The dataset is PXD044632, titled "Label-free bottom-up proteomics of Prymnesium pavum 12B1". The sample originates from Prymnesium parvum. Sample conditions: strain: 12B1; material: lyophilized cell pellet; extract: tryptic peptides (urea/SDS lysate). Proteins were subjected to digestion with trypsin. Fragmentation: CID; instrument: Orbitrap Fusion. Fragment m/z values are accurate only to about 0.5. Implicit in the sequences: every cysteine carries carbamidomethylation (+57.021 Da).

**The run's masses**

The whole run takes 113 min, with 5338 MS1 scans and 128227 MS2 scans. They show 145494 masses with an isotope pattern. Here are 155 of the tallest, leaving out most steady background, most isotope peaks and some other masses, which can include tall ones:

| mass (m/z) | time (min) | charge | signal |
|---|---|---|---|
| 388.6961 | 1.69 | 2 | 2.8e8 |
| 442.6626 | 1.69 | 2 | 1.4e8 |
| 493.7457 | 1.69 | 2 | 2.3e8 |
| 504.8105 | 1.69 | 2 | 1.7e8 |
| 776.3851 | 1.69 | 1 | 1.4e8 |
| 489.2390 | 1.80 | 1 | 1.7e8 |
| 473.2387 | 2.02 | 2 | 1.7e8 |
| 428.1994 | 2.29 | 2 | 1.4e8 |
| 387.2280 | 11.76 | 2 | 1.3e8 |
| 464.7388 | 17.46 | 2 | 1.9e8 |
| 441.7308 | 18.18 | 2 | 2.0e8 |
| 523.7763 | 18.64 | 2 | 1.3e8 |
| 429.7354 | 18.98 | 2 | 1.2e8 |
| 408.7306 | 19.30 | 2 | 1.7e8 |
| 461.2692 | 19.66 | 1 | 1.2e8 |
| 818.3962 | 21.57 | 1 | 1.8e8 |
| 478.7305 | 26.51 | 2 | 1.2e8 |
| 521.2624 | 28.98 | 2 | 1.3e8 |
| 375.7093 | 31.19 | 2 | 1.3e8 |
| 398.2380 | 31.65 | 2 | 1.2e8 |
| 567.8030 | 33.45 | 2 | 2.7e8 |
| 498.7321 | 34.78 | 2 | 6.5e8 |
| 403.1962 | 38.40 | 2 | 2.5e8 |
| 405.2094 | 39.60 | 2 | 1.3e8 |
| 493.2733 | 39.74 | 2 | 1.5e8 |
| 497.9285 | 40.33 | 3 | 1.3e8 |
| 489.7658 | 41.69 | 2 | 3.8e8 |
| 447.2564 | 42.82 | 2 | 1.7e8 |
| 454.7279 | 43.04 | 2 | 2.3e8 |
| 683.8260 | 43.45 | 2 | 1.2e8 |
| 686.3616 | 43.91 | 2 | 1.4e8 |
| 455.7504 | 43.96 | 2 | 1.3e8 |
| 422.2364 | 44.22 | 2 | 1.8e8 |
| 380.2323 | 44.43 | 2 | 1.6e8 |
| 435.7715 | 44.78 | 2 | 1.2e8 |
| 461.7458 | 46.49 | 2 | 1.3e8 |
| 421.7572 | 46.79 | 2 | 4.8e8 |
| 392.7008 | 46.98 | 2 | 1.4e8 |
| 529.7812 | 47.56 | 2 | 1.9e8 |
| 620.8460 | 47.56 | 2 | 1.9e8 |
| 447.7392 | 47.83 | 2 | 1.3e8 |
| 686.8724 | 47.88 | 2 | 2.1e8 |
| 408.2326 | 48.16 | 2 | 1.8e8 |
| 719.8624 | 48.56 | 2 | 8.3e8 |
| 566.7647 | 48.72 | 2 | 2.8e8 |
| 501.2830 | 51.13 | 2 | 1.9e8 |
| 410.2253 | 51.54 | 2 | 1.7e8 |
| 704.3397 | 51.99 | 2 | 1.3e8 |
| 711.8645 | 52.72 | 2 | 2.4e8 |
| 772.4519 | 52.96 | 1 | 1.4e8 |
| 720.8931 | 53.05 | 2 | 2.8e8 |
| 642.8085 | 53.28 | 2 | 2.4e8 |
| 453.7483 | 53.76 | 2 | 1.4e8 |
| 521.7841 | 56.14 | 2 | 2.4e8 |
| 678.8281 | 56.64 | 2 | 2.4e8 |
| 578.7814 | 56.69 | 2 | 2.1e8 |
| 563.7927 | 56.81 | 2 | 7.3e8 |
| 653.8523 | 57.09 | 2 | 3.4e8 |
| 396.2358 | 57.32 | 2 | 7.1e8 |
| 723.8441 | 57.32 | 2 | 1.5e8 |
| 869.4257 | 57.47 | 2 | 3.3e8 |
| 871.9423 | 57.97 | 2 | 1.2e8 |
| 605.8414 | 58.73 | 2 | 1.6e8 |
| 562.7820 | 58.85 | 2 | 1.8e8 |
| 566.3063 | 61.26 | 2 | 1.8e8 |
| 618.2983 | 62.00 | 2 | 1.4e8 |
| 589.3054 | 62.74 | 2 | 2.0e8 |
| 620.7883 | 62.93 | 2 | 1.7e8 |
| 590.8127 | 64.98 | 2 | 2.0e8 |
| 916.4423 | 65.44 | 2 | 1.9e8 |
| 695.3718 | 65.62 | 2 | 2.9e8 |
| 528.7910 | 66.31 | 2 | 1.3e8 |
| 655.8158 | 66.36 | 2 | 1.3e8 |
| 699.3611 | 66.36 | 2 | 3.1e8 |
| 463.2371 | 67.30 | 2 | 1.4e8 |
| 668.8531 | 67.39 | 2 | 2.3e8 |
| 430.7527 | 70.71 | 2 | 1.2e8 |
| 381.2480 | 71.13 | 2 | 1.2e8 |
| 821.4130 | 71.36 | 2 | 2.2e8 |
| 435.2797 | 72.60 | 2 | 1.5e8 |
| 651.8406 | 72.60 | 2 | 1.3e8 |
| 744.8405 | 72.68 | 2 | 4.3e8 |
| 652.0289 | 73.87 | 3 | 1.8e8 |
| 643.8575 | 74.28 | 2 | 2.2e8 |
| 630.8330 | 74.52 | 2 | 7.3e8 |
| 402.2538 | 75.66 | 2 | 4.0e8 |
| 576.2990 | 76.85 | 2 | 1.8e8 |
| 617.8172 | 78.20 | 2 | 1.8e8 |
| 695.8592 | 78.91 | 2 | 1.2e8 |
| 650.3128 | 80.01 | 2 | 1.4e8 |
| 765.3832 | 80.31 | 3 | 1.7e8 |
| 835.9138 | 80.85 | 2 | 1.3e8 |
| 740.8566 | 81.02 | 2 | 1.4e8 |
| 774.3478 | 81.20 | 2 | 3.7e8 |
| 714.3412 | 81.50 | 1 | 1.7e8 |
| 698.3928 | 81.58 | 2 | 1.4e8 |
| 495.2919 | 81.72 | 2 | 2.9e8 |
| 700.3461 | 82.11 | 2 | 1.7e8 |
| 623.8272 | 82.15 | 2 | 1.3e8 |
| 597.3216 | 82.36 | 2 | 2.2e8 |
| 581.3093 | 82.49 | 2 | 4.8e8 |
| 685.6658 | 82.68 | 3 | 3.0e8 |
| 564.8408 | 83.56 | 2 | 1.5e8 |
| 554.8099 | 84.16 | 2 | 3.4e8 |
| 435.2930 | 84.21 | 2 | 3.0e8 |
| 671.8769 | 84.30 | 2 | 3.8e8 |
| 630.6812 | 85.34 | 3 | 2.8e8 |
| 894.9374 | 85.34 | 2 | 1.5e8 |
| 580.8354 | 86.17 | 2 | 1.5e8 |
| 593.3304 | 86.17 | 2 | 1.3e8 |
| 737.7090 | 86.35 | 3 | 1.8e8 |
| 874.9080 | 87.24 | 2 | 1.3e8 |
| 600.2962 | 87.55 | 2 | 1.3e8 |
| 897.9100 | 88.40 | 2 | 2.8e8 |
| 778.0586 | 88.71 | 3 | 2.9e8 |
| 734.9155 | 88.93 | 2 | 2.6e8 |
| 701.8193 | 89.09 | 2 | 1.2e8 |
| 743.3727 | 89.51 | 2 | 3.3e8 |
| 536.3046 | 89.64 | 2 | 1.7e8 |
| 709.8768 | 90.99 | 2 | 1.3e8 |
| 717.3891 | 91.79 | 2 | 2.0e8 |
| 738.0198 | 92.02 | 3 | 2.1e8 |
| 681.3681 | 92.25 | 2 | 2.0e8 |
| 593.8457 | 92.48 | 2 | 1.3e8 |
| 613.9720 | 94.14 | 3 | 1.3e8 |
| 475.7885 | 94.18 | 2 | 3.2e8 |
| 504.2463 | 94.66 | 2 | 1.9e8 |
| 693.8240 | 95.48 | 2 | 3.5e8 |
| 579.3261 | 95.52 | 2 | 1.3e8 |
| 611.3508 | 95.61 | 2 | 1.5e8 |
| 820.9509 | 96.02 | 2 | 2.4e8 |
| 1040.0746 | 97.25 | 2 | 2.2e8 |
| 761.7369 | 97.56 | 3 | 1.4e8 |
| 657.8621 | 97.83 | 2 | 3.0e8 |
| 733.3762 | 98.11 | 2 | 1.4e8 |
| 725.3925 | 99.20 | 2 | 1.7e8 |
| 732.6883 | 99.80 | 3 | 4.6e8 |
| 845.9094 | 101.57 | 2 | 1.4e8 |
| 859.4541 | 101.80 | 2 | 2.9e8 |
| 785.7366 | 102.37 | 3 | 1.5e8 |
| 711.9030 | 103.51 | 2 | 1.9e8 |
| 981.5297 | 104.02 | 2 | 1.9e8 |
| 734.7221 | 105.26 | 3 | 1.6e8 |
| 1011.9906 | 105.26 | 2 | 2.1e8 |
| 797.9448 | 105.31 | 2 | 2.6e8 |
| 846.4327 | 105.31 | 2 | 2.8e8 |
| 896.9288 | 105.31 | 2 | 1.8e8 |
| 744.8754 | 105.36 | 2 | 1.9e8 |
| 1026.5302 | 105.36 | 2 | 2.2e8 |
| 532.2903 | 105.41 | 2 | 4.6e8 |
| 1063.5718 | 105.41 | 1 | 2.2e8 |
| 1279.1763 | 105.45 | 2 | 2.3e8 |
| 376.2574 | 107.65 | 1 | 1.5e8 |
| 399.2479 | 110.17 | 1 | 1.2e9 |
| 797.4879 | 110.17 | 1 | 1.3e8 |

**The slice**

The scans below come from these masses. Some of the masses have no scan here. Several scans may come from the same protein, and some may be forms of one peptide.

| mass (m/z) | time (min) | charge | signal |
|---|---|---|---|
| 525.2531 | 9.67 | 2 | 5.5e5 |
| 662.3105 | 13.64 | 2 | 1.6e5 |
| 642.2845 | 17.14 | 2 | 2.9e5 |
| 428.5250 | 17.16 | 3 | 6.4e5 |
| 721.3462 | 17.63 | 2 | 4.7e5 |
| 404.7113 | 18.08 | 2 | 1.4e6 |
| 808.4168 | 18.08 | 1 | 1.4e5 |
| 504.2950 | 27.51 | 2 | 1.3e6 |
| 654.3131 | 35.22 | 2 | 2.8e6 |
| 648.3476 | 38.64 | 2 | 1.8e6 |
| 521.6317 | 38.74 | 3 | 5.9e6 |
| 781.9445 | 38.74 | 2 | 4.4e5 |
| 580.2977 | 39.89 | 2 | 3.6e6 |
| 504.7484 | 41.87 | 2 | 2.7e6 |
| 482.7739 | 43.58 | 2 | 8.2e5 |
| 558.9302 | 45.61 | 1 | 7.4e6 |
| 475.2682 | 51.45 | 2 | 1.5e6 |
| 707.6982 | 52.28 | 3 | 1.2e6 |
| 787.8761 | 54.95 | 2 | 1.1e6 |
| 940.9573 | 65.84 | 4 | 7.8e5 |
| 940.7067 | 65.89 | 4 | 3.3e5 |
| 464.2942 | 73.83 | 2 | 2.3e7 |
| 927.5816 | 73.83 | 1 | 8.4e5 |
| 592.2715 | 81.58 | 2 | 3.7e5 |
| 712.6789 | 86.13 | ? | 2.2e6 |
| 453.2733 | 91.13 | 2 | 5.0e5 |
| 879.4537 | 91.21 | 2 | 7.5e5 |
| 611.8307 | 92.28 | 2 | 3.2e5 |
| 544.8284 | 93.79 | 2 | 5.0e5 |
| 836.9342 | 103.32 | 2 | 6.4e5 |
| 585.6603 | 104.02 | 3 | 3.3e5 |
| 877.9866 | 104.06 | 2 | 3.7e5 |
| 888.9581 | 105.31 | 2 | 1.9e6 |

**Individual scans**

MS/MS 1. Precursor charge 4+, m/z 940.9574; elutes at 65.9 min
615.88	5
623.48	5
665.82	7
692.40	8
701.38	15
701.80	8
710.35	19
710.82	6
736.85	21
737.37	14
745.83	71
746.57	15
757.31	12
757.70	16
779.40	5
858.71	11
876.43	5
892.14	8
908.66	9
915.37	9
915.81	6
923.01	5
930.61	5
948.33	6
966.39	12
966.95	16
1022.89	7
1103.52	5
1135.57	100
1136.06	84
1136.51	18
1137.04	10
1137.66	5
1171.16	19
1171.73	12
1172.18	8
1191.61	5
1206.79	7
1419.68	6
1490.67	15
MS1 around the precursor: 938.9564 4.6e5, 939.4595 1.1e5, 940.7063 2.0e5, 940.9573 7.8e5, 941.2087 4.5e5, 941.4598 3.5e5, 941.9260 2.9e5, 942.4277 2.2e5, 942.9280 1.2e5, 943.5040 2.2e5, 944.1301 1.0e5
Matched peaks:
m/z 710.35: b15^2
m/z 745.83: b16^2
m/z 757.70: y24^3
m/z 858.71: b19^2
m/z 915.37: b20^2
m/z 948.33: b10
m/z 966.95: y20^2
m/z 1022.89: y21^2
m/z 1136.06: y24^2
m/z 1171.16: y25^2
m/z 1206.79: y26^2
m/z 1419.68: b15
m/z 1490.67: b16 or y32^2
Best candidate: ELGGAQHSPAPMATAAPGALPTSTSTTAATGNVSAEHATK as its M+1 isotope, probability 0.60
Source protein: Uncharacterized protein (AB1Y20_006965, A0AB34J1V7), if the peptide is right

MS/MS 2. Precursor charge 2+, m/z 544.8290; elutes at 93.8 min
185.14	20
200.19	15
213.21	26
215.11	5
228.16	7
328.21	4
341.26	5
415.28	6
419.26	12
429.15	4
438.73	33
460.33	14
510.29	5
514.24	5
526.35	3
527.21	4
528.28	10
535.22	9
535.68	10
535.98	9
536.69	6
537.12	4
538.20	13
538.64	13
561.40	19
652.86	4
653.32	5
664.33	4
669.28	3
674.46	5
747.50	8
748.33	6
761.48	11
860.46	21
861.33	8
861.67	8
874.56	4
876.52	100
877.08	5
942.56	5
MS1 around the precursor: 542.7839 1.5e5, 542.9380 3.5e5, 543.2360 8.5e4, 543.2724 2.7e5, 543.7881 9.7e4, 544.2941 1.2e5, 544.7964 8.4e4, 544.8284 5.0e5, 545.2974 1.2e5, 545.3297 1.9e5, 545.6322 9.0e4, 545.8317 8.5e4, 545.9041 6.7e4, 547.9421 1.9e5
Matched peaks:
m/z 185.14: a2
m/z 213.21: b2
m/z 328.21: b3
m/z 415.28: b4
m/z 438.73: y8^2
m/z 460.33: y4
m/z 510.29: b5-H2O
m/z 528.28: b5
m/z 535.68: p-H2O^2
m/z 561.40: y5
m/z 674.46: y6
m/z 761.48: y7
m/z 876.52: y8
m/z 942.56: b9
Best candidate: LVDSITSLLK, probability 0.99
Source protein: ubiquitinyl hydrolase 1 (AB1Y20_014561, A0AB34IED0)

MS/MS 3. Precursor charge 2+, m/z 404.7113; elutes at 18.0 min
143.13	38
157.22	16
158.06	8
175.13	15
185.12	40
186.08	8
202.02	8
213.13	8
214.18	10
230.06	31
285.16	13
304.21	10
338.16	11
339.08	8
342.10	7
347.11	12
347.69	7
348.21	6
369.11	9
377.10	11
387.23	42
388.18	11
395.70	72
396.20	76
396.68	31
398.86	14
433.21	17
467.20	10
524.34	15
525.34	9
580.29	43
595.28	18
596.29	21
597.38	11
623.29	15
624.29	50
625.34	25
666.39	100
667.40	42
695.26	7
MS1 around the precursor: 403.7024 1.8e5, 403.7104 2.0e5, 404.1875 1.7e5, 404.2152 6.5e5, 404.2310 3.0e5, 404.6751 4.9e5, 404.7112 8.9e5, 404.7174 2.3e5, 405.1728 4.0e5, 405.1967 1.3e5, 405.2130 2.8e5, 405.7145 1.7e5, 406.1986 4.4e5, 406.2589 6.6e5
Matched peaks:
m/z 143.13: b2
m/z 214.18: b3
m/z 285.16: b4
m/z 396.20: p-H2O^2
m/z 524.34: y4
m/z 595.28: y5
m/z 666.39: y6
m/z 667.40: y6 M+1
Best candidate: AAAATFEK, probability 0.95
Source protein: Uncharacterized protein (AB1Y20_006965, A0AB34J1V7)

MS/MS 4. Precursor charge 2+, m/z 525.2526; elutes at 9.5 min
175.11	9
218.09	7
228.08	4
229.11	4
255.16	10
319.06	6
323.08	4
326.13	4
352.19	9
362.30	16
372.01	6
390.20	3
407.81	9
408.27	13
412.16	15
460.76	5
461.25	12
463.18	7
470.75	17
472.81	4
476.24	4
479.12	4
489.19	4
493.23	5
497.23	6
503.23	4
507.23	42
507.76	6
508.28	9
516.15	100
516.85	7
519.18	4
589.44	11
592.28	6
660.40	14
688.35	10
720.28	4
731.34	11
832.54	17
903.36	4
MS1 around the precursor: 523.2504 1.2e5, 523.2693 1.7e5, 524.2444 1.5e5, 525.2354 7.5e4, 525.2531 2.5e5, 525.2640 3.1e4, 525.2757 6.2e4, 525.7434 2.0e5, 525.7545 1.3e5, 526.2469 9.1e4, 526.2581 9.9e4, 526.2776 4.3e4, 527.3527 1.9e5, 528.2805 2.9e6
Matched peaks:
m/z 218.09: b2
m/z 319.06: b3
m/z 362.30: y3
m/z 390.20: b4
m/z 407.81: y8-H2O^2
m/z 461.25: y4 or b5
m/z 516.15: p-H2O^2
m/z 589.44: y5
m/z 660.40: y6
m/z 688.35: b7
m/z 731.34: y7
m/z 832.54: y8
m/z 903.36: b9
Best candidate: GCTAAQVSQK, probability 0.99
Source protein: Uncharacterized protein (AB1Y20_006965, A0AB34J1V7)

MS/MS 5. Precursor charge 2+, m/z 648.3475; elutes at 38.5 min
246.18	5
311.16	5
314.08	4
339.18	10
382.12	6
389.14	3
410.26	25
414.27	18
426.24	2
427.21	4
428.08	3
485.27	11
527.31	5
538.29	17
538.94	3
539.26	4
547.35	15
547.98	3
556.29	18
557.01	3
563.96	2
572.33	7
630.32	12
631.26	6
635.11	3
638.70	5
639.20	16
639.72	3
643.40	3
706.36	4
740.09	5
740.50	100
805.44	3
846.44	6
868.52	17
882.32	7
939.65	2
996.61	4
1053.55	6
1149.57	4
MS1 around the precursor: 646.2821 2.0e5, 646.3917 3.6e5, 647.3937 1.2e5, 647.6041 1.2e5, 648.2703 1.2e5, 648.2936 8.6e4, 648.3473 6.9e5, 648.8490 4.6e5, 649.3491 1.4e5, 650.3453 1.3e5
Matched peaks:
m/z 246.18: y2
m/z 339.18: b4-H2O
m/z 410.26: b5-H2O
m/z 414.27: y4
m/z 485.27: y5
m/z 527.31: y12^2
m/z 538.29: b6-H2O
m/z 556.29: b6
m/z 572.33: y6
m/z 639.20: p-H2O^2
m/z 643.40: y7
m/z 706.36: b8-H2O
m/z 740.50: y8
m/z 868.52: y9
m/z 882.32: b10
m/z 939.65: y10
m/z 996.61: y11
m/z 1053.55: y12
Best candidate: ELGGAQPASAPAVK, probability 0.99
Source protein: Uncharacterized protein (AB1Y20_006965, A0AB34J1V7)

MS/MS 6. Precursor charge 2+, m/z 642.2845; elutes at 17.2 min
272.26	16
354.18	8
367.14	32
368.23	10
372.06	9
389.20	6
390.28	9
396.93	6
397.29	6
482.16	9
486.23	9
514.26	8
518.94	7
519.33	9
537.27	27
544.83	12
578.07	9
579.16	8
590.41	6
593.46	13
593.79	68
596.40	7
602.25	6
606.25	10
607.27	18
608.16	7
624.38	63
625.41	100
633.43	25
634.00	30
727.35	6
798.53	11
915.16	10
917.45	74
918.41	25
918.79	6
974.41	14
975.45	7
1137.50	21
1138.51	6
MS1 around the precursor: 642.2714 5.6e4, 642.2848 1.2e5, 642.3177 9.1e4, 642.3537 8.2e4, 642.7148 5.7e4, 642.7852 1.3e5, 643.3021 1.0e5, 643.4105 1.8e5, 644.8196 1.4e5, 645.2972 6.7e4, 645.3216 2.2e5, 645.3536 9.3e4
Matched peaks:
m/z 367.14: y3
m/z 368.23: y3 M+1
m/z 482.16: y4
m/z 486.23: b4
m/z 596.40: y5
m/z 633.43: p-H2O^2
m/z 727.35: y6
m/z 798.53: y7
m/z 917.45: b8
m/z 918.41: b8 M+1
m/z 974.41: b9
m/z 975.45: b9 M+1
m/z 1137.50: b10
m/z 1138.51: b10 M+1
Best candidate: AREEAMNDGYK, probability 0.99
Source protein: Uncharacterized protein (AB1Y20_006965, A0AB34J1V7)

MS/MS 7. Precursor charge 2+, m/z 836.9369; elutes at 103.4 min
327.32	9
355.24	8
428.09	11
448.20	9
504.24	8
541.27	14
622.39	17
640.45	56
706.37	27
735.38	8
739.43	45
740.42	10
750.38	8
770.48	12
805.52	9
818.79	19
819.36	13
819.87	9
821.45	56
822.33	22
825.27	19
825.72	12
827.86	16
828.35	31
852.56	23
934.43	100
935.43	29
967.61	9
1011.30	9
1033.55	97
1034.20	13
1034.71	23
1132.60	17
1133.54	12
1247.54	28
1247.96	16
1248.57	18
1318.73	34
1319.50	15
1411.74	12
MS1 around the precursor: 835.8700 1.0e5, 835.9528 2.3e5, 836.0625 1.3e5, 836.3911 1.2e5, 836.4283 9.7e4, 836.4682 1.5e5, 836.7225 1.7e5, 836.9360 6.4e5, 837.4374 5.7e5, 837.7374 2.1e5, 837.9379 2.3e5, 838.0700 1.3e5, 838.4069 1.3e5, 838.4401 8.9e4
Matched peaks:
m/z 327.32: a4
m/z 355.24: b4
m/z 504.24: y4
m/z 541.27: b6
m/z 622.39: b7-H2O
m/z 640.45: b7
m/z 706.37: y6
m/z 739.43: b8
m/z 740.42: b8 M+1
m/z 821.45: y7
m/z 822.33: y7 M+1
m/z 828.35: p-H2O^2
m/z 852.56: b9
m/z 934.43: y8
m/z 935.43: y8 M+1
m/z 967.61: b10
m/z 1033.55: y9
m/z 1132.60: y10
m/z 1133.54: y10 M+1
m/z 1247.54: y11
m/z 1318.73: y12
m/z 1411.74: b14
Best candidate: LAGLADVVIDDSELSR, probability 0.99
Source protein: FHA domain-containing protein (AB1Y20_004157, A0AB34J5X4)

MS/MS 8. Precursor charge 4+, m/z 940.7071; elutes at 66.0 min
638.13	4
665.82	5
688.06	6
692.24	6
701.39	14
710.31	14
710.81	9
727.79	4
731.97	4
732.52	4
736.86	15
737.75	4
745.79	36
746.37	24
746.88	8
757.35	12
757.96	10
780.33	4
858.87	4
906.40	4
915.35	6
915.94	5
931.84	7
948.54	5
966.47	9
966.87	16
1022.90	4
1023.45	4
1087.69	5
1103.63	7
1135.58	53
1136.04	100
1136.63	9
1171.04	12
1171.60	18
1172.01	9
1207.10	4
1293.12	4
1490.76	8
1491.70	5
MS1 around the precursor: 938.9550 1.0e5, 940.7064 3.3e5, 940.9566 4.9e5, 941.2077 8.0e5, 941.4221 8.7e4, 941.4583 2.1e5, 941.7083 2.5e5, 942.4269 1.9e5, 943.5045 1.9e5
Matched peaks:
m/z 701.39: b15-H2O^2
m/z 710.31: b15^2
m/z 736.86: b16-H2O^2
m/z 745.79: b16^2
m/z 757.35: y24^3
m/z 780.33: b8
m/z 948.54: b10
m/z 966.87: y20^2
m/z 1136.04: y24^2
m/z 1171.04: y25^2
Best candidate: ELGGAQHSPAPMATAAPGALPTSTSTTAATGNVSAEHATK, probability 0.60
Source protein: Uncharacterized protein (AB1Y20_006965, A0AB34J1V7), if the peptide is right

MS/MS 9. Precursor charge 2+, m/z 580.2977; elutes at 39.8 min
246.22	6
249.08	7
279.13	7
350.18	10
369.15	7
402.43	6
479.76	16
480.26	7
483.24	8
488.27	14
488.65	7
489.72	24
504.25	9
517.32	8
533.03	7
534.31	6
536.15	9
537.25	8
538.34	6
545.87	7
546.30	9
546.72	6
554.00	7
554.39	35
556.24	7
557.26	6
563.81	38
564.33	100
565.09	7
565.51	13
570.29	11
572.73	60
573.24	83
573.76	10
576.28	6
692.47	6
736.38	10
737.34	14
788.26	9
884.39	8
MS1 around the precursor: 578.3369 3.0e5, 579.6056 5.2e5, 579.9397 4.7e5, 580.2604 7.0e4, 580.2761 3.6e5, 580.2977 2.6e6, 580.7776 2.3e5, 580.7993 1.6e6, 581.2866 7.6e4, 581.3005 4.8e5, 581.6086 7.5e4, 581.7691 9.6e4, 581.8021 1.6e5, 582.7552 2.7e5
Matched peaks: nothing assigned
Best candidate: no confident match

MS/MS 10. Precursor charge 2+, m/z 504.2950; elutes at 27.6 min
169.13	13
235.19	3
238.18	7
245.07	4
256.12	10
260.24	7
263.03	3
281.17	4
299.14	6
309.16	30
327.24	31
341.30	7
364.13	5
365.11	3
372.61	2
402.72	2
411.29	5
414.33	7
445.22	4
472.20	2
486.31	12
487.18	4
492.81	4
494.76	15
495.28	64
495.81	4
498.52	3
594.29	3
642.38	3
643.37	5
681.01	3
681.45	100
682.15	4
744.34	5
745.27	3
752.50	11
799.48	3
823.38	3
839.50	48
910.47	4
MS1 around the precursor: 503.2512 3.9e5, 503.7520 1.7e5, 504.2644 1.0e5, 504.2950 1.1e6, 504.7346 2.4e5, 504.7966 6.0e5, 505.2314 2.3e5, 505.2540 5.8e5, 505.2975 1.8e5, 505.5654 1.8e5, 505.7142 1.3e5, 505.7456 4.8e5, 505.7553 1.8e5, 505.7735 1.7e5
Matched peaks:
m/z 169.13: b2
m/z 238.18: b3-H2O
m/z 256.12: b3
m/z 309.16: b4-H2O
m/z 327.24: b4
m/z 341.30: y7^2
m/z 414.33: y4
m/z 495.28: p-H2O^2
m/z 594.29: b7
m/z 681.45: y7
m/z 752.50: y8
m/z 839.50: y9
m/z 910.47: y10
Best candidate: PASAPVAPVAK, probability 0.99
Source protein: Uncharacterized protein (AB1Y20_006965, A0AB34J1V7)

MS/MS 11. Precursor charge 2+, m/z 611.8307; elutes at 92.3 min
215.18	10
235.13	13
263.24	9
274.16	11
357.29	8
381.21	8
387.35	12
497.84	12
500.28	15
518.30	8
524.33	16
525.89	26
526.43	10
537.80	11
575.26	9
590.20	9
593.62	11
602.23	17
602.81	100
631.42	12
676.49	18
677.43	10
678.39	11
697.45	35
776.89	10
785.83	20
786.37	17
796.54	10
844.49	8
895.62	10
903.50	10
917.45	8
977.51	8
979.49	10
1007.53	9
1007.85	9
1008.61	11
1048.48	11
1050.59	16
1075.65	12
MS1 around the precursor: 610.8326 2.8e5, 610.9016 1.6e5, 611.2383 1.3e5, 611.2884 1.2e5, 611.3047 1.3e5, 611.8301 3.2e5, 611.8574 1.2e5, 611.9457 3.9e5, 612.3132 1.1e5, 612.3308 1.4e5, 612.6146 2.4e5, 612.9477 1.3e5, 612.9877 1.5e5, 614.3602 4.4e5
Matched peaks:
m/z 274.16: y2
m/z 387.35: y3
m/z 500.28: y4
m/z 525.89: y9^2
m/z 575.26: b6-NH3
m/z 602.81: p-H2O^2
m/z 631.42: y5
m/z 903.50: y8
m/z 1048.48: b10
m/z 1050.59: y9
Best candidate: TAFSNAMLLVR, probability 0.99
Source protein: ubiquitinyl hydrolase 1 (AB1Y20_014561, A0AB34IED0)

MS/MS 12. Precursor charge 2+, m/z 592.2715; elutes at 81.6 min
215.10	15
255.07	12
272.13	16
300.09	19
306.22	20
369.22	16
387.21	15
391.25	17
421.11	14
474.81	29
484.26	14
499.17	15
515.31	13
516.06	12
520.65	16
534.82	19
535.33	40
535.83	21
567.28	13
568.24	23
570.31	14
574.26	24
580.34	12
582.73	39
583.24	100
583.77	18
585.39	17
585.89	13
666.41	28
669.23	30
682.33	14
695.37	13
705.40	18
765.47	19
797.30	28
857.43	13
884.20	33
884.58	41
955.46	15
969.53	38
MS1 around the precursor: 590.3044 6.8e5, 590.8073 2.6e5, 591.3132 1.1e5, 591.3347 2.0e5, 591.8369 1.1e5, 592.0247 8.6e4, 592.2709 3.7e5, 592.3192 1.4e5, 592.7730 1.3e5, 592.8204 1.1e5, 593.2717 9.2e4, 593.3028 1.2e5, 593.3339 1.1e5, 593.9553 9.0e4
Matched peaks:
m/z 272.13: a3
m/z 300.09: b3
m/z 306.22: y2
m/z 369.22: b4-H2O
m/z 387.21: b4
m/z 421.11: y3
m/z 499.17: y8^2
m/z 515.31: b5
m/z 534.82: y9^2
m/z 568.24: y4
m/z 583.24: p-H2O^2
m/z 669.23: y5
m/z 797.30: y6
m/z 884.58: y7
Best candidate: DALSQTFDMR, probability 0.99
Source protein: ubiquitinyl hydrolase 1 (AB1Y20_014561, A0AB34IED0)

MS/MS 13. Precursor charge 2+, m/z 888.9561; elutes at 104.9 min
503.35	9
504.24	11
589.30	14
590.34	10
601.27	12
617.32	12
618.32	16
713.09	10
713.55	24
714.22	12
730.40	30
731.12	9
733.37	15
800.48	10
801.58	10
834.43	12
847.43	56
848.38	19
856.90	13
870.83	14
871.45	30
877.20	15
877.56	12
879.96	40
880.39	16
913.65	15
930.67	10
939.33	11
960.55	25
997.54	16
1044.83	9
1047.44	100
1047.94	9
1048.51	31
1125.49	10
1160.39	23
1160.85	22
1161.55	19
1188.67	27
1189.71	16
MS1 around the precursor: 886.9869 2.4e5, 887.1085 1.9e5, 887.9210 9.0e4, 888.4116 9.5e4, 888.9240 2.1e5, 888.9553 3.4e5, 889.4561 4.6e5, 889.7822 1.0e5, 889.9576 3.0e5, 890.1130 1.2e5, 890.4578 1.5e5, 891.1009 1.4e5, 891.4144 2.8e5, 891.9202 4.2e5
Matched peaks:
m/z 503.35: y4
m/z 504.24: b4
m/z 589.30: a5
m/z 601.27: y5-NH3
m/z 617.32: b5
m/z 618.32: y5
m/z 730.40: b6
m/z 733.37: y6
m/z 800.48: b7-NH3
m/z 847.43: y7
m/z 848.38: y7 M+1
m/z 879.96: p-H2O^2
m/z 930.67: b8
m/z 960.55: y8
m/z 1047.44: y9
Best candidate: FLENLISLNDDSQIR, probability 0.99
Source protein: ubiquitinyl hydrolase 1 (AB1Y20_014561, A0AB34IED0)

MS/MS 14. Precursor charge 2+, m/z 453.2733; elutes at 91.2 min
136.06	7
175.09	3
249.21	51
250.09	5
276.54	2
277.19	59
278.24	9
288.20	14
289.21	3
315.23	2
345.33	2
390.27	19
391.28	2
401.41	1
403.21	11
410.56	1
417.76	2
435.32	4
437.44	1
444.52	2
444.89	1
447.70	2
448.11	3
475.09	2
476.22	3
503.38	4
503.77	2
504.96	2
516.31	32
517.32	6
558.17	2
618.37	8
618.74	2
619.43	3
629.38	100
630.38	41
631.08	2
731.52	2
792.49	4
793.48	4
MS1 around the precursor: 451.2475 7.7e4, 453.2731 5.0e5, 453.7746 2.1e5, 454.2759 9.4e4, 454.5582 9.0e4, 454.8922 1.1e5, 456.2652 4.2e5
Matched peaks:
m/z 136.06: immonium Y
m/z 175.09: y1
m/z 249.21: a2
m/z 277.19: b2
m/z 288.20: y2
m/z 315.23: y5^2
m/z 390.27: b3
m/z 391.28: b3 M+1
m/z 403.21: y3
m/z 503.38: b4
m/z 516.31: y4
m/z 517.32: y4 M+1
m/z 618.37: b5
m/z 629.38: y5
m/z 630.38: y5 M+1
m/z 731.52: b6
m/z 792.49: y6
Best candidate: LYLIDLR, probability 0.99
Source protein: FHA domain-containing protein (AB1Y20_004157, A0AB34J5X4)

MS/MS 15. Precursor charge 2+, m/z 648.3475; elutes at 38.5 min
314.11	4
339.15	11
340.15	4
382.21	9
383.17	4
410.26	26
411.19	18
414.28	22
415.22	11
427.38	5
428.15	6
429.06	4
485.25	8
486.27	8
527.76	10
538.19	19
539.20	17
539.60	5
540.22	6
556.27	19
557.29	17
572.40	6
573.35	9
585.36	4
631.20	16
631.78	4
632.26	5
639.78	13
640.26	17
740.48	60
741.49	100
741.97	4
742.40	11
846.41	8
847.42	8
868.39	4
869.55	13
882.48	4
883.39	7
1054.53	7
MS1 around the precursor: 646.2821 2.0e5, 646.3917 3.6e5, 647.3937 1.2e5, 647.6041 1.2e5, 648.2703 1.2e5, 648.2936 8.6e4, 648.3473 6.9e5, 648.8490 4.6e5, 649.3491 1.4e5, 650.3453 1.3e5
The same precursor as scan 5 and at about the same time. Recurring here: that scan's b6, b10, y4, y5, y6, y8, y9 and y12^2.
Matched peaks:
m/z 339.15: b4-H2O
m/z 410.26: b5-H2O
m/z 414.28: y4
m/z 428.15: b5
m/z 485.25: y5
m/z 527.76: y12^2
m/z 538.19: b6-H2O
m/z 556.27: b6
m/z 572.40: y6
m/z 740.48: y8
m/z 868.39: y9
m/z 882.48: b10
Best candidate: ELGGAQPASAPAVK, probability 0.90
Source protein: Uncharacterized protein (AB1Y20_006965, A0AB34J1V7)

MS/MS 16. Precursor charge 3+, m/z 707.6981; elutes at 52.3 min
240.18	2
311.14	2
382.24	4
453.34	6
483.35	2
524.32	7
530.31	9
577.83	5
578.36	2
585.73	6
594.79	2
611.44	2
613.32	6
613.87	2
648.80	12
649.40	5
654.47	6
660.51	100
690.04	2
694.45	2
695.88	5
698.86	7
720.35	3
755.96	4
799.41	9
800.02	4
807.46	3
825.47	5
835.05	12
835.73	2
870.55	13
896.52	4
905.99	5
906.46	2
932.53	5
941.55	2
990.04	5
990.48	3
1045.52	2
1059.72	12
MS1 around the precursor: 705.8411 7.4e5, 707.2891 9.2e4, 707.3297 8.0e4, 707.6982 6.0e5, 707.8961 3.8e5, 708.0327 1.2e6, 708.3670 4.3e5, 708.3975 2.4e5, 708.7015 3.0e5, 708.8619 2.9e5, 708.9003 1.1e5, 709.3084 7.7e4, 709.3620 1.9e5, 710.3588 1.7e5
Matched peaks:
m/z 240.18: b3
m/z 311.14: b4
m/z 382.24: b5
m/z 453.34: b6
m/z 524.32: b7
m/z 577.83: y12^2
m/z 611.44: b8
m/z 613.32: y13^2
m/z 648.80: y14^2
m/z 660.51: y22^3
m/z 690.04: b17^2
m/z 694.45: b9-H2O
m/z 755.96: y16^2
m/z 799.41: y17^2
m/z 807.46: b10-H2O
m/z 835.05: y18^2
m/z 870.55: y19^2
m/z 896.52: b11
m/z 905.99: y20^2
m/z 932.53: y21-H2O^2
m/z 941.55: y21^2
m/z 990.04: y22^2
Best candidate: AAPAAAASTLAAPTGGVSAEHATK, probability 0.90
Source protein: Uncharacterized protein (AB1Y20_006965, A0AB34J1V7)

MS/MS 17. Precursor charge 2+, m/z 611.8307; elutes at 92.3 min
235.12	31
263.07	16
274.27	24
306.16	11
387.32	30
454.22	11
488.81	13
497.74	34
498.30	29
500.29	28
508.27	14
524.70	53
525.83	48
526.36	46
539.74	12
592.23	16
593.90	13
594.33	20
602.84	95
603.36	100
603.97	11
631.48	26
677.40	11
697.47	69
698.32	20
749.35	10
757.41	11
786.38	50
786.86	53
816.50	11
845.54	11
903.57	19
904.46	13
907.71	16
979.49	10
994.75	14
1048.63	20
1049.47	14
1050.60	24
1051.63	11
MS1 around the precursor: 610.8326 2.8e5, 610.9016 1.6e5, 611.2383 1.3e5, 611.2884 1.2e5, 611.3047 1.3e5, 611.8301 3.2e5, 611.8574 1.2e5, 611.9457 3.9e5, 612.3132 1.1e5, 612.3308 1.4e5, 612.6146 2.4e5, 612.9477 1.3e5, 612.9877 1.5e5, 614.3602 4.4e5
The same precursor as scan 11 and at about the same time. Recurring here: that scan's b10, y2, y3, y4, y5, y8 and y9.
Matched peaks:
m/z 274.27: y2
m/z 387.32: y3
m/z 500.29: y4
m/z 592.23: b6
m/z 602.84: p-H2O^2
m/z 631.48: y5
m/z 816.50: y7
m/z 903.57: y8
m/z 904.46: y8 M+1
m/z 1048.63: b10
m/z 1049.47: b10 M+1
m/z 1050.60: y9
m/z 1051.63: y9 M+1
Best candidate: TAFSNAMLLVR, probability 0.99
Source protein: ubiquitinyl hydrolase 1 (AB1Y20_014561, A0AB34IED0)

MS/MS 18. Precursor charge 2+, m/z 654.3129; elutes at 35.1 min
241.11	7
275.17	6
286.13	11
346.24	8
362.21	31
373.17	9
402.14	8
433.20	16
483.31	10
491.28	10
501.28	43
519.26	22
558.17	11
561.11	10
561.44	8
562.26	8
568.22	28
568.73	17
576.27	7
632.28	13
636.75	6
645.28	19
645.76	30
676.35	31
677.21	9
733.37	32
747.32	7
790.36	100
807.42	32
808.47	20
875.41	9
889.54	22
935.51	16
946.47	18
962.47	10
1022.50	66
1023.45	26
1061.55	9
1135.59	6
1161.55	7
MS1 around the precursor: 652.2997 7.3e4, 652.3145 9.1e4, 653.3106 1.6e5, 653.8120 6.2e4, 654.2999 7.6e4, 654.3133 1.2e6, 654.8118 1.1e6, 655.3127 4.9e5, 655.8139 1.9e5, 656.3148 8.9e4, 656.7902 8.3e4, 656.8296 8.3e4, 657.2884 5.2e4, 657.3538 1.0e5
Matched peaks:
m/z 275.17: y2
m/z 286.13: b3
m/z 362.21: y3
m/z 373.17: b4
m/z 433.20: y4
m/z 483.31: b5-H2O
m/z 501.28: b5
m/z 561.44: y5
m/z 568.22: y10^2
m/z 632.28: b6
m/z 645.28: p-H2O^2
m/z 676.35: y6
m/z 677.21: y6 M+1
m/z 747.32: b7
m/z 790.36: y7-NH3
m/z 807.42: y7
m/z 808.47: y7 M+1
m/z 875.41: b8
m/z 935.51: y8
m/z 946.47: b9
m/z 1022.50: y9
m/z 1023.45: y9 M+1
m/z 1135.59: y10
m/z 1161.55: b11
Best candidate: TAISQMDQASQK, probability 0.99
Source protein: Uncharacterized protein (AB1Y20_006965, A0AB34J1V7)

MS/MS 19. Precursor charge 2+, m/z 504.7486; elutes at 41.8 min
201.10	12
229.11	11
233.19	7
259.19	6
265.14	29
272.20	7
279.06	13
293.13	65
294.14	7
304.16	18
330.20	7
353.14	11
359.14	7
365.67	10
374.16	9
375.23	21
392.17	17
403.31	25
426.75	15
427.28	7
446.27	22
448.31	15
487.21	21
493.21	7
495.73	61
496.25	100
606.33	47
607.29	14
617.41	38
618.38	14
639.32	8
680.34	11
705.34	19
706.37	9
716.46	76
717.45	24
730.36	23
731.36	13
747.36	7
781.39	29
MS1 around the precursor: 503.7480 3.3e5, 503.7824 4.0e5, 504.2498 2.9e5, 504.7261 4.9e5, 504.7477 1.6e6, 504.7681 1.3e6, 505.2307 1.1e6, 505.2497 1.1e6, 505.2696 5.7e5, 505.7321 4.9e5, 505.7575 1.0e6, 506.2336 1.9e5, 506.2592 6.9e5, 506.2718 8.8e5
Matched peaks:
m/z 272.20: y2
m/z 304.16: b3
m/z 353.14: y6^2
m/z 359.14: y3
m/z 375.23: a4
m/z 403.31: b4
m/z 426.75: y7^2
m/z 446.27: y4
m/z 495.73: p-H2O^2
m/z 606.33: y5
m/z 607.29: y5 M+1
m/z 705.34: y6
m/z 706.37: y6 M+1
Best candidate: VGFVCSSPR, probability 0.99
Source protein: Uncharacterized protein (AB1Y20_006965, A0AB34J1V7)

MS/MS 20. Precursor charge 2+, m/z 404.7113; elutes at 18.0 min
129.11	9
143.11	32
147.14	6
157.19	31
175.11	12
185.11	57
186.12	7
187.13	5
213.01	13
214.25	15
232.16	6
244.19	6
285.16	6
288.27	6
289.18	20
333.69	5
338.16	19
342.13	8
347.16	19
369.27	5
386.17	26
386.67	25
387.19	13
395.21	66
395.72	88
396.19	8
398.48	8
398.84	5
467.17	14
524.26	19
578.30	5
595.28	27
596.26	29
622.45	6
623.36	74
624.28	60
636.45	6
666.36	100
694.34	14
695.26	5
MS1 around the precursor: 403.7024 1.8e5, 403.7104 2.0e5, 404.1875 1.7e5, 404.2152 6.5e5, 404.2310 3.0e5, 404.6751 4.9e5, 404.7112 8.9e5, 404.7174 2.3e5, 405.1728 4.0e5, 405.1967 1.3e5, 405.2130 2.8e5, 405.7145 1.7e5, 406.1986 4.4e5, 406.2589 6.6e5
Same precursor as scan 3 and at about the same time. The peaks in common include scan 3's b2, b3, b4, y4, y5 and y6.
Matched peaks:
m/z 129.11: y1-H2O
m/z 143.11: b2
m/z 147.14: y1
m/z 214.25: b3
m/z 285.16: b4
m/z 289.18: y5-H2O^2
m/z 333.69: y6^2
m/z 386.17: b5
m/z 395.72: p-H2O^2
m/z 524.26: y4
m/z 578.30: y5-NH3
m/z 595.28: y5
m/z 666.36: y6
Best candidate: AAAATFEK, probability 0.99
Source protein: Uncharacterized protein (AB1Y20_006965, A0AB34J1V7)

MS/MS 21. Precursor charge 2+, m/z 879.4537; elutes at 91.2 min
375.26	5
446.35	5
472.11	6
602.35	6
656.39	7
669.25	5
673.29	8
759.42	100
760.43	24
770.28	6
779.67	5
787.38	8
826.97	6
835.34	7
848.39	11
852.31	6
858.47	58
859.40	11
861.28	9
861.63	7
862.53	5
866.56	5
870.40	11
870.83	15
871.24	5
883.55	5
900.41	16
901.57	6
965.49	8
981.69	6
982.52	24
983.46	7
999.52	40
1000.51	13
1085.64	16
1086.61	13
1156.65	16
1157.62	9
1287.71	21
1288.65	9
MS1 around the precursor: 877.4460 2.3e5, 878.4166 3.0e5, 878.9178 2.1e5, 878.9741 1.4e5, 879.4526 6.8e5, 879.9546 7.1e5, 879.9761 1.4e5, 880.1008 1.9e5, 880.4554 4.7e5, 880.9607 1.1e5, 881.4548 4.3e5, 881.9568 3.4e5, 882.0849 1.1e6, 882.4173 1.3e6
Matched peaks:
m/z 375.26: y3
m/z 446.35: y4
m/z 602.35: b6
m/z 656.39: b7-NH3
m/z 673.29: b7
m/z 759.42: y7
m/z 760.43: y7 M+1
m/z 770.28: b8-NH3
m/z 779.67: y15^2
m/z 787.38: b8
m/z 858.47: y8
m/z 859.40: y8 M+1
m/z 870.40: p-H2O^2
m/z 883.55: b9-NH3
m/z 900.41: b9
m/z 901.57: b9 M+1
m/z 982.52: b10-NH3
m/z 983.46: b10-NH3 M+1
m/z 999.52: b10
m/z 1000.51: b10 M+1
m/z 1085.64: y10
m/z 1086.61: y10 M+1
m/z 1156.65: y11
m/z 1157.62: y11 M+1
m/z 1287.71: y12
m/z 1288.65: y12 M+1
Best candidate: ISGNVMANIVPSEADIK, probability 0.99
Source protein: Uncharacterized protein (AB1Y20_006965, A0AB34J1V7)

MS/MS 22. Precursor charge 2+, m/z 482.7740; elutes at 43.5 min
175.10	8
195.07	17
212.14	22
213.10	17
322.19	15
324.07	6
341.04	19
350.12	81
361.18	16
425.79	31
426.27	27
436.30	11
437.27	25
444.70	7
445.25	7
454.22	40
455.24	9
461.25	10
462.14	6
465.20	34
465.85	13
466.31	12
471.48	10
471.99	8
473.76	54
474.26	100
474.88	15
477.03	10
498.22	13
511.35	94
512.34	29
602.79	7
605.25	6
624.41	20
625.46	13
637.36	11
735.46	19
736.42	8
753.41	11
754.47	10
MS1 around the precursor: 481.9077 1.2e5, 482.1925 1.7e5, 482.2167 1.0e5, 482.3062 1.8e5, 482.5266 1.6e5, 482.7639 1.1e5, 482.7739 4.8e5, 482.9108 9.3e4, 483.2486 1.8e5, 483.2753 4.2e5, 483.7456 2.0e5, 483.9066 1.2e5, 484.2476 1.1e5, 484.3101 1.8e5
Matched peaks:
m/z 195.07: b2-NH3
m/z 212.14: b2
m/z 324.07: b3-NH3
m/z 341.04: b3
m/z 425.79: y8^2
m/z 436.30: b4-H2O
m/z 437.27: b4-NH3
m/z 454.22: b4
m/z 455.24: b4 M+1
m/z 474.26: p-H2O^2
m/z 511.35: y5
m/z 512.34: y5 M+1
m/z 624.41: y6
m/z 735.46: y7-H2O
m/z 753.41: y7
Best candidate: NPELPPVAK, probability 0.99
Source protein: Uncharacterized protein (AB1Y20_006965, A0AB34J1V7)

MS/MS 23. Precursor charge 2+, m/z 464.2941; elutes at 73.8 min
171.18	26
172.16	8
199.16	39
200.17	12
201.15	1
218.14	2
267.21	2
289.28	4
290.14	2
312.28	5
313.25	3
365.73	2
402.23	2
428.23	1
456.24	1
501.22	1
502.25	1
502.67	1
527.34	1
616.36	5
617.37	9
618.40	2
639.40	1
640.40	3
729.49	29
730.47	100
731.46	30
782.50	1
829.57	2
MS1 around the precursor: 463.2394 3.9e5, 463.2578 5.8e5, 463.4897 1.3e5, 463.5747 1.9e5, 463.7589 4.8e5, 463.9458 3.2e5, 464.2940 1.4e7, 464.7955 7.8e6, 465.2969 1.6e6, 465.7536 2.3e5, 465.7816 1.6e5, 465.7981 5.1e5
Matched peaks:
m/z 171.18: a2
m/z 199.16: b2
m/z 218.14: y2
m/z 289.28: y3
m/z 312.28: b3
m/z 616.36: y6
m/z 639.40: b6
m/z 729.49: y7
Best candidate: VVLDVLAAK, probability 0.99
Source protein: Uncharacterized protein (AB1Y20_006965, A0AB34J1V7)

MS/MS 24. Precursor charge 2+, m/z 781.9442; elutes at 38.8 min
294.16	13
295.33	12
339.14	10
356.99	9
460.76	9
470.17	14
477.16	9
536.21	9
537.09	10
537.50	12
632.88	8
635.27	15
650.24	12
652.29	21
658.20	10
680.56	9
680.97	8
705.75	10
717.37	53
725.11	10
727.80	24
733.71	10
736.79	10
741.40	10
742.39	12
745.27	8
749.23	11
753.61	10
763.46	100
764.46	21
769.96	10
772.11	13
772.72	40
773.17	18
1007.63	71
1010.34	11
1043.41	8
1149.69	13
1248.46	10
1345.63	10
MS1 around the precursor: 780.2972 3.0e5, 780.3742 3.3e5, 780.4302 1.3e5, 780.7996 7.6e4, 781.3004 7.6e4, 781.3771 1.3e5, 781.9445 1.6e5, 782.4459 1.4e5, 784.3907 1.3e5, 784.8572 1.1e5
Matched peaks:
m/z 339.14: b4-H2O
m/z 356.99: b4
m/z 635.27: b7-H2O
m/z 717.37: y16^2
m/z 772.72: p-H2O^2
m/z 1007.63: y11
m/z 1149.69: b13
m/z 1345.63: b15
Best candidate: ELGGAKPASAPVAPVAK, probability 0.90
Source protein: Uncharacterized protein (AB1Y20_006965, A0AB34J1V7)

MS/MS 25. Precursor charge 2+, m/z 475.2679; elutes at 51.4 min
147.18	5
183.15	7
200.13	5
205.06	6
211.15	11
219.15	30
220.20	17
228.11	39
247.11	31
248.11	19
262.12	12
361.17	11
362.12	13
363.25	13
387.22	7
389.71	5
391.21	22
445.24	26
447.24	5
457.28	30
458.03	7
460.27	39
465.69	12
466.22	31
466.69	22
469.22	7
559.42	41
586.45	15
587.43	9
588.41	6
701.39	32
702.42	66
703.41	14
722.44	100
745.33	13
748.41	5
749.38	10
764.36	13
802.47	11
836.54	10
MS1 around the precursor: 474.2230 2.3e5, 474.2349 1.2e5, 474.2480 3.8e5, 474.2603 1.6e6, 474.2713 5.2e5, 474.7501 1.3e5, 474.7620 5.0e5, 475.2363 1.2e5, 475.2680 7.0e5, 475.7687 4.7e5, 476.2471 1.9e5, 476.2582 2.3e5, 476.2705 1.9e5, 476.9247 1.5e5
Matched peaks:
m/z 147.18: y1
m/z 200.13: a2
m/z 211.15: b2-NH3
m/z 228.11: b2
m/z 262.12: y2
m/z 361.17: y3
m/z 363.25: a3
m/z 391.21: b3
m/z 460.27: y4
m/z 466.22: p-H2O^2
m/z 559.42: y5
m/z 722.44: y6
m/z 836.54: y7
Best candidate: LNYVVVDK, probability 0.99
Source protein: Uncharacterized protein (AB1Y20_006965, A0AB34J1V7)

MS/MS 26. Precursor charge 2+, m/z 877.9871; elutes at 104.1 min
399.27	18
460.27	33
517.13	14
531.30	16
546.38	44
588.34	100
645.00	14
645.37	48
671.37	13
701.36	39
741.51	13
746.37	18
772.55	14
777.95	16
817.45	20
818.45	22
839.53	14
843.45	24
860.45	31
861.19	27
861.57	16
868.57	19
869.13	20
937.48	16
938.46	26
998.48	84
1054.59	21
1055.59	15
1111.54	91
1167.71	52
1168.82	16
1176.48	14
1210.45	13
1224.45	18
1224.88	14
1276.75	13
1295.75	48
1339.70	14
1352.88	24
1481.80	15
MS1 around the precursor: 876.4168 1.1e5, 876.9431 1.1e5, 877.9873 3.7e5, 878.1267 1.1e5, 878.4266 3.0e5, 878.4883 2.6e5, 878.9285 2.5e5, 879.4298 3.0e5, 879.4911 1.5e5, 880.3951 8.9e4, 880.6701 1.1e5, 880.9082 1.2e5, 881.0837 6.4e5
Matched peaks:
m/z 460.27: y4
m/z 531.30: y5
m/z 588.34: y6
m/z 671.37: b7
m/z 701.36: y7
m/z 772.55: y8
m/z 843.45: y9
m/z 869.13: p-H2O^2
m/z 1054.59: b11
m/z 1055.59: b11 M+1
m/z 1167.71: b12
m/z 1168.82: b12 M+1
m/z 1295.75: b14
m/z 1352.88: b15
Best candidate: ASQSLALLQAALGAGQQK, probability 0.90
Source protein: ubiquitinyl hydrolase 1 (AB1Y20_014561, A0AB34IED0)

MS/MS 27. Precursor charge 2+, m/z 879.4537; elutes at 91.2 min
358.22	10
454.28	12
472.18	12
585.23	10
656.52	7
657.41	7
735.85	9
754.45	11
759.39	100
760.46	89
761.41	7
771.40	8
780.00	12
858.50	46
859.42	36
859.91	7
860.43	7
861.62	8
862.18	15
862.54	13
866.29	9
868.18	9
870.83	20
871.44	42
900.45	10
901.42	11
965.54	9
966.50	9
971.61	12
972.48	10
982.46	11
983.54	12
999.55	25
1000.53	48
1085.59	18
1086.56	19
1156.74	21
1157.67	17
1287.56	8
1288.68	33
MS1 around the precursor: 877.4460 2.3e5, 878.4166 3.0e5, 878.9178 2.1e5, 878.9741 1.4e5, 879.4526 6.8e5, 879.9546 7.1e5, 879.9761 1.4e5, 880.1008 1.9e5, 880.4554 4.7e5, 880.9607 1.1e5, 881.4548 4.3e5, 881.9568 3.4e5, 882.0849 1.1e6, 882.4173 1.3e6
Same precursor as scan 21 and at about the same time. Shared peaks include scan 21's b9, b10, y7, y8, y10, y11 and y12.
Matched peaks:
m/z 358.22: y3-NH3
m/z 454.28: b5-NH3
m/z 585.23: b6-NH3
m/z 656.52: b7-NH3
m/z 759.39: y7
m/z 858.50: y8
m/z 871.44: p-NH3^2
m/z 900.45: b9
m/z 971.61: y9
m/z 982.46: b10-NH3
m/z 999.55: b10
m/z 1085.59: y10
m/z 1156.74: y11
m/z 1157.67: y11 M+1
m/z 1287.56: y12
Best candidate: ISGNVMANIVPSEADIK, probability 0.90
Source protein: Uncharacterized protein (AB1Y20_006965, A0AB34J1V7)

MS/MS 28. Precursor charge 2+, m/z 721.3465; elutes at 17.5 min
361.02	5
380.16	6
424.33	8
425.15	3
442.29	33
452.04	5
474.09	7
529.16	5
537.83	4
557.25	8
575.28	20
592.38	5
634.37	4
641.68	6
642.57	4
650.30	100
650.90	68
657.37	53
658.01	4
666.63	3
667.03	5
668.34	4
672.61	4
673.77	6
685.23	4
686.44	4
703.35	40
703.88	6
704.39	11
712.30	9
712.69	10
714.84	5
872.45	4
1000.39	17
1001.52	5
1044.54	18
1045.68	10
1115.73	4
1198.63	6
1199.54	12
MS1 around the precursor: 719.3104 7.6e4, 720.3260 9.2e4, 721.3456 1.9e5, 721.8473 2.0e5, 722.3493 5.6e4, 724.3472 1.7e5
Matched peaks:
m/z 380.16: b5-H2O
m/z 424.33: y4-H2O
m/z 442.29: y4
m/z 650.30: y13^2
m/z 712.69: p-H2O^2
m/z 1000.39: b11
m/z 1001.52: b11 M+1
m/z 1044.54: y10
m/z 1045.68: y10 M+1
m/z 1115.73: y11
m/z 1198.63: b13
Best candidate: AAPSAGDNSTQPTPK, probability 0.99
Source protein: ubiquitinyl hydrolase 1 (AB1Y20_014561, A0AB34IED0)

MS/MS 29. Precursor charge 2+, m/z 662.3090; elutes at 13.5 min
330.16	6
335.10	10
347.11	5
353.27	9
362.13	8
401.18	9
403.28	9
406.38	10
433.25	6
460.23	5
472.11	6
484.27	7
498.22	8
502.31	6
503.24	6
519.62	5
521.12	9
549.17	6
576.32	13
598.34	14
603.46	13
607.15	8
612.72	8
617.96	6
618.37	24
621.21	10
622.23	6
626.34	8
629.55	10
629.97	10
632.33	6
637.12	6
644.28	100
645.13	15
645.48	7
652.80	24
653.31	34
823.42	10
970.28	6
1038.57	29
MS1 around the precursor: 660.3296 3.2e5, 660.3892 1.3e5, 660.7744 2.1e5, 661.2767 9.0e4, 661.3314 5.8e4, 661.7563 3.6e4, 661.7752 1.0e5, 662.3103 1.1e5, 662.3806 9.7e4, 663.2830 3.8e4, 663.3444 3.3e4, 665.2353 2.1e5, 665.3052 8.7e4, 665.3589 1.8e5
Against scan 18, this peptide measures about 15.99 Da heavier. Shared peaks include scan 18's y3 and y4. Shifted by that mass, divided by the ion's charge: that scan's y7 to 823.42, y9 to 1038.57, y10^2 to 576.32.
Matched peaks:
m/z 362.13: y3
m/z 403.28: y7-H2O^2
m/z 433.25: y4
m/z 484.27: b5-NH3
m/z 576.32: y10^2
m/z 653.31: p-H2O^2
m/z 823.42: y7
m/z 1038.57: y9
Best candidate: TAISQM[+15.9949]DQASQK, probability 0.90
Source protein: Uncharacterized protein (AB1Y20_006965, A0AB34J1V7)

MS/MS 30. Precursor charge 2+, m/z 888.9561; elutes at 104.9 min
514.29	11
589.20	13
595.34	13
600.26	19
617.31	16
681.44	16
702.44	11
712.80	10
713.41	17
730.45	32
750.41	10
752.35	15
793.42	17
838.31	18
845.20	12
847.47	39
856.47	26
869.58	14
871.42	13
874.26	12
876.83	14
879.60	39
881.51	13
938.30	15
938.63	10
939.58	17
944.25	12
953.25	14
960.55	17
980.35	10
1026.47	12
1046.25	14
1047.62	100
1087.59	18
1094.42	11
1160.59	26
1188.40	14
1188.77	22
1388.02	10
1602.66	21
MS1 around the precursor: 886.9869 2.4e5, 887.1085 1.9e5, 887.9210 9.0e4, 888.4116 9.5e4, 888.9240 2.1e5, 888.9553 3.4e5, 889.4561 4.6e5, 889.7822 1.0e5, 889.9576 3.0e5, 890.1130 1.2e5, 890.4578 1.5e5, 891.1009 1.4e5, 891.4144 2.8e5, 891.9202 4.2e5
Same precursor as scan 13 and at about the same time. Recurring here: scan 13's b5, b6, y7, y8 and y9.
Matched peaks:
m/z 600.26: b5-NH3 or y5-H2O
m/z 617.31: b5
m/z 702.44: a6
m/z 713.41: b6-NH3
m/z 730.45: b6
m/z 847.47: y7
m/z 879.60: p-H2O^2
m/z 960.55: y8
m/z 1047.62: y9
m/z 1160.59: y10
Best candidate: FLENLISLNDDSQIR, probability 0.90
Source protein: ubiquitinyl hydrolase 1 (AB1Y20_014561, A0AB34IED0)

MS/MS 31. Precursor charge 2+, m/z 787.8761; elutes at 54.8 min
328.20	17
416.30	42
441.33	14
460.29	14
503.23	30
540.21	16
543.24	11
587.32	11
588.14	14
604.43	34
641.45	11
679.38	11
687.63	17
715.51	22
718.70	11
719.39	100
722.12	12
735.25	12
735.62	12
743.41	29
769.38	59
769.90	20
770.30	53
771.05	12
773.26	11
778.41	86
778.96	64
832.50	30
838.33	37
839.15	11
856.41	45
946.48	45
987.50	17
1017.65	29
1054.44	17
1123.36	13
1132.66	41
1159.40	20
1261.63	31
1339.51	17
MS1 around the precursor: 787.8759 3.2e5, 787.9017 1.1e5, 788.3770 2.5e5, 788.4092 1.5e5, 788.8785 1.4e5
Matched peaks:
m/z 416.30: y4
m/z 503.23: y5
m/z 540.21: b5-H2O
m/z 587.32: y6-NH3
m/z 604.43: y6
m/z 719.39: y7
m/z 743.41: b7
m/z 778.41: p-H2O^2
m/z 832.50: y8
m/z 856.41: b8
m/z 946.48: y9
m/z 1017.65: y10
m/z 1054.44: b10-H2O
m/z 1132.66: y11
m/z 1159.40: b11
m/z 1261.63: y12
Best candidate: EALEDANIDTSPATK, probability 0.99
Source protein: Uncharacterized protein (AB1Y20_006965, A0AB34J1V7)

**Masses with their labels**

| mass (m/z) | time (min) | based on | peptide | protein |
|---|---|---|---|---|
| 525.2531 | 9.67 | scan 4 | GCTAAQVSQK | Uncharacterized protein (A0AB34J1V7) |
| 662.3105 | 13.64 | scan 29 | TAISQM[+15.9949]DQASQK | Uncharacterized protein (A0AB34J1V7) |
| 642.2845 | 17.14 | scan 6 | AREEAMNDGYK | Uncharacterized protein (A0AB34J1V7) |
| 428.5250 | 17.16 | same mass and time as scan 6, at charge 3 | AREEAMNDGYK | Uncharacterized protein (A0AB34J1V7) |
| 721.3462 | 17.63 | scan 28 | AAPSAGDNSTQPTPK | ubiquitinyl hydrolase 1 (A0AB34IED0) |
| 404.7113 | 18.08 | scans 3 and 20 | AAAATFEK | Uncharacterized protein (A0AB34J1V7) |
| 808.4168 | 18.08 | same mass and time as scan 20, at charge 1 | AAAATFEK | Uncharacterized protein (A0AB34J1V7) |
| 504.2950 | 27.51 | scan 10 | PASAPVAPVAK | Uncharacterized protein (A0AB34J1V7) |
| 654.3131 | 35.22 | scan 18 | TAISQMDQASQK | Uncharacterized protein (A0AB34J1V7) |
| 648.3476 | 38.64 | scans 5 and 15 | ELGGAQPASAPAVK | Uncharacterized protein (A0AB34J1V7) |
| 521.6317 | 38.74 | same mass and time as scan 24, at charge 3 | ELGGAKPASAPVAPVAK | Uncharacterized protein (A0AB34J1V7) |
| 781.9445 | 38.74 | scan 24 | ELGGAKPASAPVAPVAK | Uncharacterized protein (A0AB34J1V7) |
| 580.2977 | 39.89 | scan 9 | no label | - |
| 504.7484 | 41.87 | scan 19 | VGFVCSSPR | Uncharacterized protein (A0AB34J1V7) |
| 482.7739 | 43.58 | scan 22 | NPELPPVAK | Uncharacterized protein (A0AB34J1V7) |
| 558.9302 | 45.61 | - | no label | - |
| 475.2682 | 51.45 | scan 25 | LNYVVVDK | Uncharacterized protein (A0AB34J1V7) |
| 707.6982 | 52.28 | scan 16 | AAPAAAASTLAAPTGGVSAEHATK | Uncharacterized protein (A0AB34J1V7) |
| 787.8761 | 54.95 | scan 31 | EALEDANIDTSPATK | Uncharacterized protein (A0AB34J1V7) |
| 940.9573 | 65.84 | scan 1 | ELGGAQHSPAPMATAAPGALPTSTSTTAATGNVSAEHATK as its M+1 isotope (uncertain) | Uncharacterized protein (A0AB34J1V7), if the peptide is right |
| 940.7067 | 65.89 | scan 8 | ELGGAQHSPAPMATAAPGALPTSTSTTAATGNVSAEHATK (uncertain) | Uncharacterized protein (A0AB34J1V7), if the peptide is right |
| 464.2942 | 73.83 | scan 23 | VVLDVLAAK | Uncharacterized protein (A0AB34J1V7) |
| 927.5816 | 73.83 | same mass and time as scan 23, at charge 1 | VVLDVLAAK | Uncharacterized protein (A0AB34J1V7) |
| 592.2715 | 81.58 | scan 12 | DALSQTFDMR | ubiquitinyl hydrolase 1 (A0AB34IED0) |
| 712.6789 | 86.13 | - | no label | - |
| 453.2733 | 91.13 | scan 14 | LYLIDLR | FHA domain-containing protein (A0AB34J5X4) |
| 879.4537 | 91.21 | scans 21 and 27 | ISGNVMANIVPSEADIK | Uncharacterized protein (A0AB34J1V7) |
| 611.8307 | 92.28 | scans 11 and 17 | TAFSNAMLLVR | ubiquitinyl hydrolase 1 (A0AB34IED0) |
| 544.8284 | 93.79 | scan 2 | LVDSITSLLK | ubiquitinyl hydrolase 1 (A0AB34IED0) |
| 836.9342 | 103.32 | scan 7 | LAGLADVVIDDSELSR | FHA domain-containing protein (A0AB34J5X4) |
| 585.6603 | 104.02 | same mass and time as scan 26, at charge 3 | ASQSLALLQAALGAGQQK | ubiquitinyl hydrolase 1 (A0AB34IED0) |
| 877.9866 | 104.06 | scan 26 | ASQSLALLQAALGAGQQK | ubiquitinyl hydrolase 1 (A0AB34IED0) |
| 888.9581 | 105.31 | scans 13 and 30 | FLENLISLNDDSQIR | ubiquitinyl hydrolase 1 (A0AB34IED0) |

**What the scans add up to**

- Scans 2, 11, 12, 13, 17, 26, 28 and 30: 6 peptides of ubiquitinyl hydrolase 1 (AB1Y20_014561, A0AB34IED0). These scans cover residues 219-233, 270-279, 616-626, 1450-1459, 2925-2942 and 3282-3296 of its 3357 residues.
- Scans 3, 4, 5, 6, 10, 15, 16, 18, 19, 20, 21, 22, 23, 24, 25, 27, 29 and 31: 14 peptides of Uncharacterized protein (AB1Y20_006965, A0AB34J1V7). These scans cover residues 187-201, 224-231, 634-642, 711-722, 897-904, 1036-1044, 1064-1091, 1154-1163, 1175-1183, 1462-1478, 2047-2070 and 2141-2154 of its 2586 residues. Scans 1 and 8 may belong here too.
- Scans 7 and 14: 2 peptides of FHA domain-containing protein (AB1Y20_004157, A0AB34J5X4). These scans cover residues 50-65 and 77-83 of its 419 residues.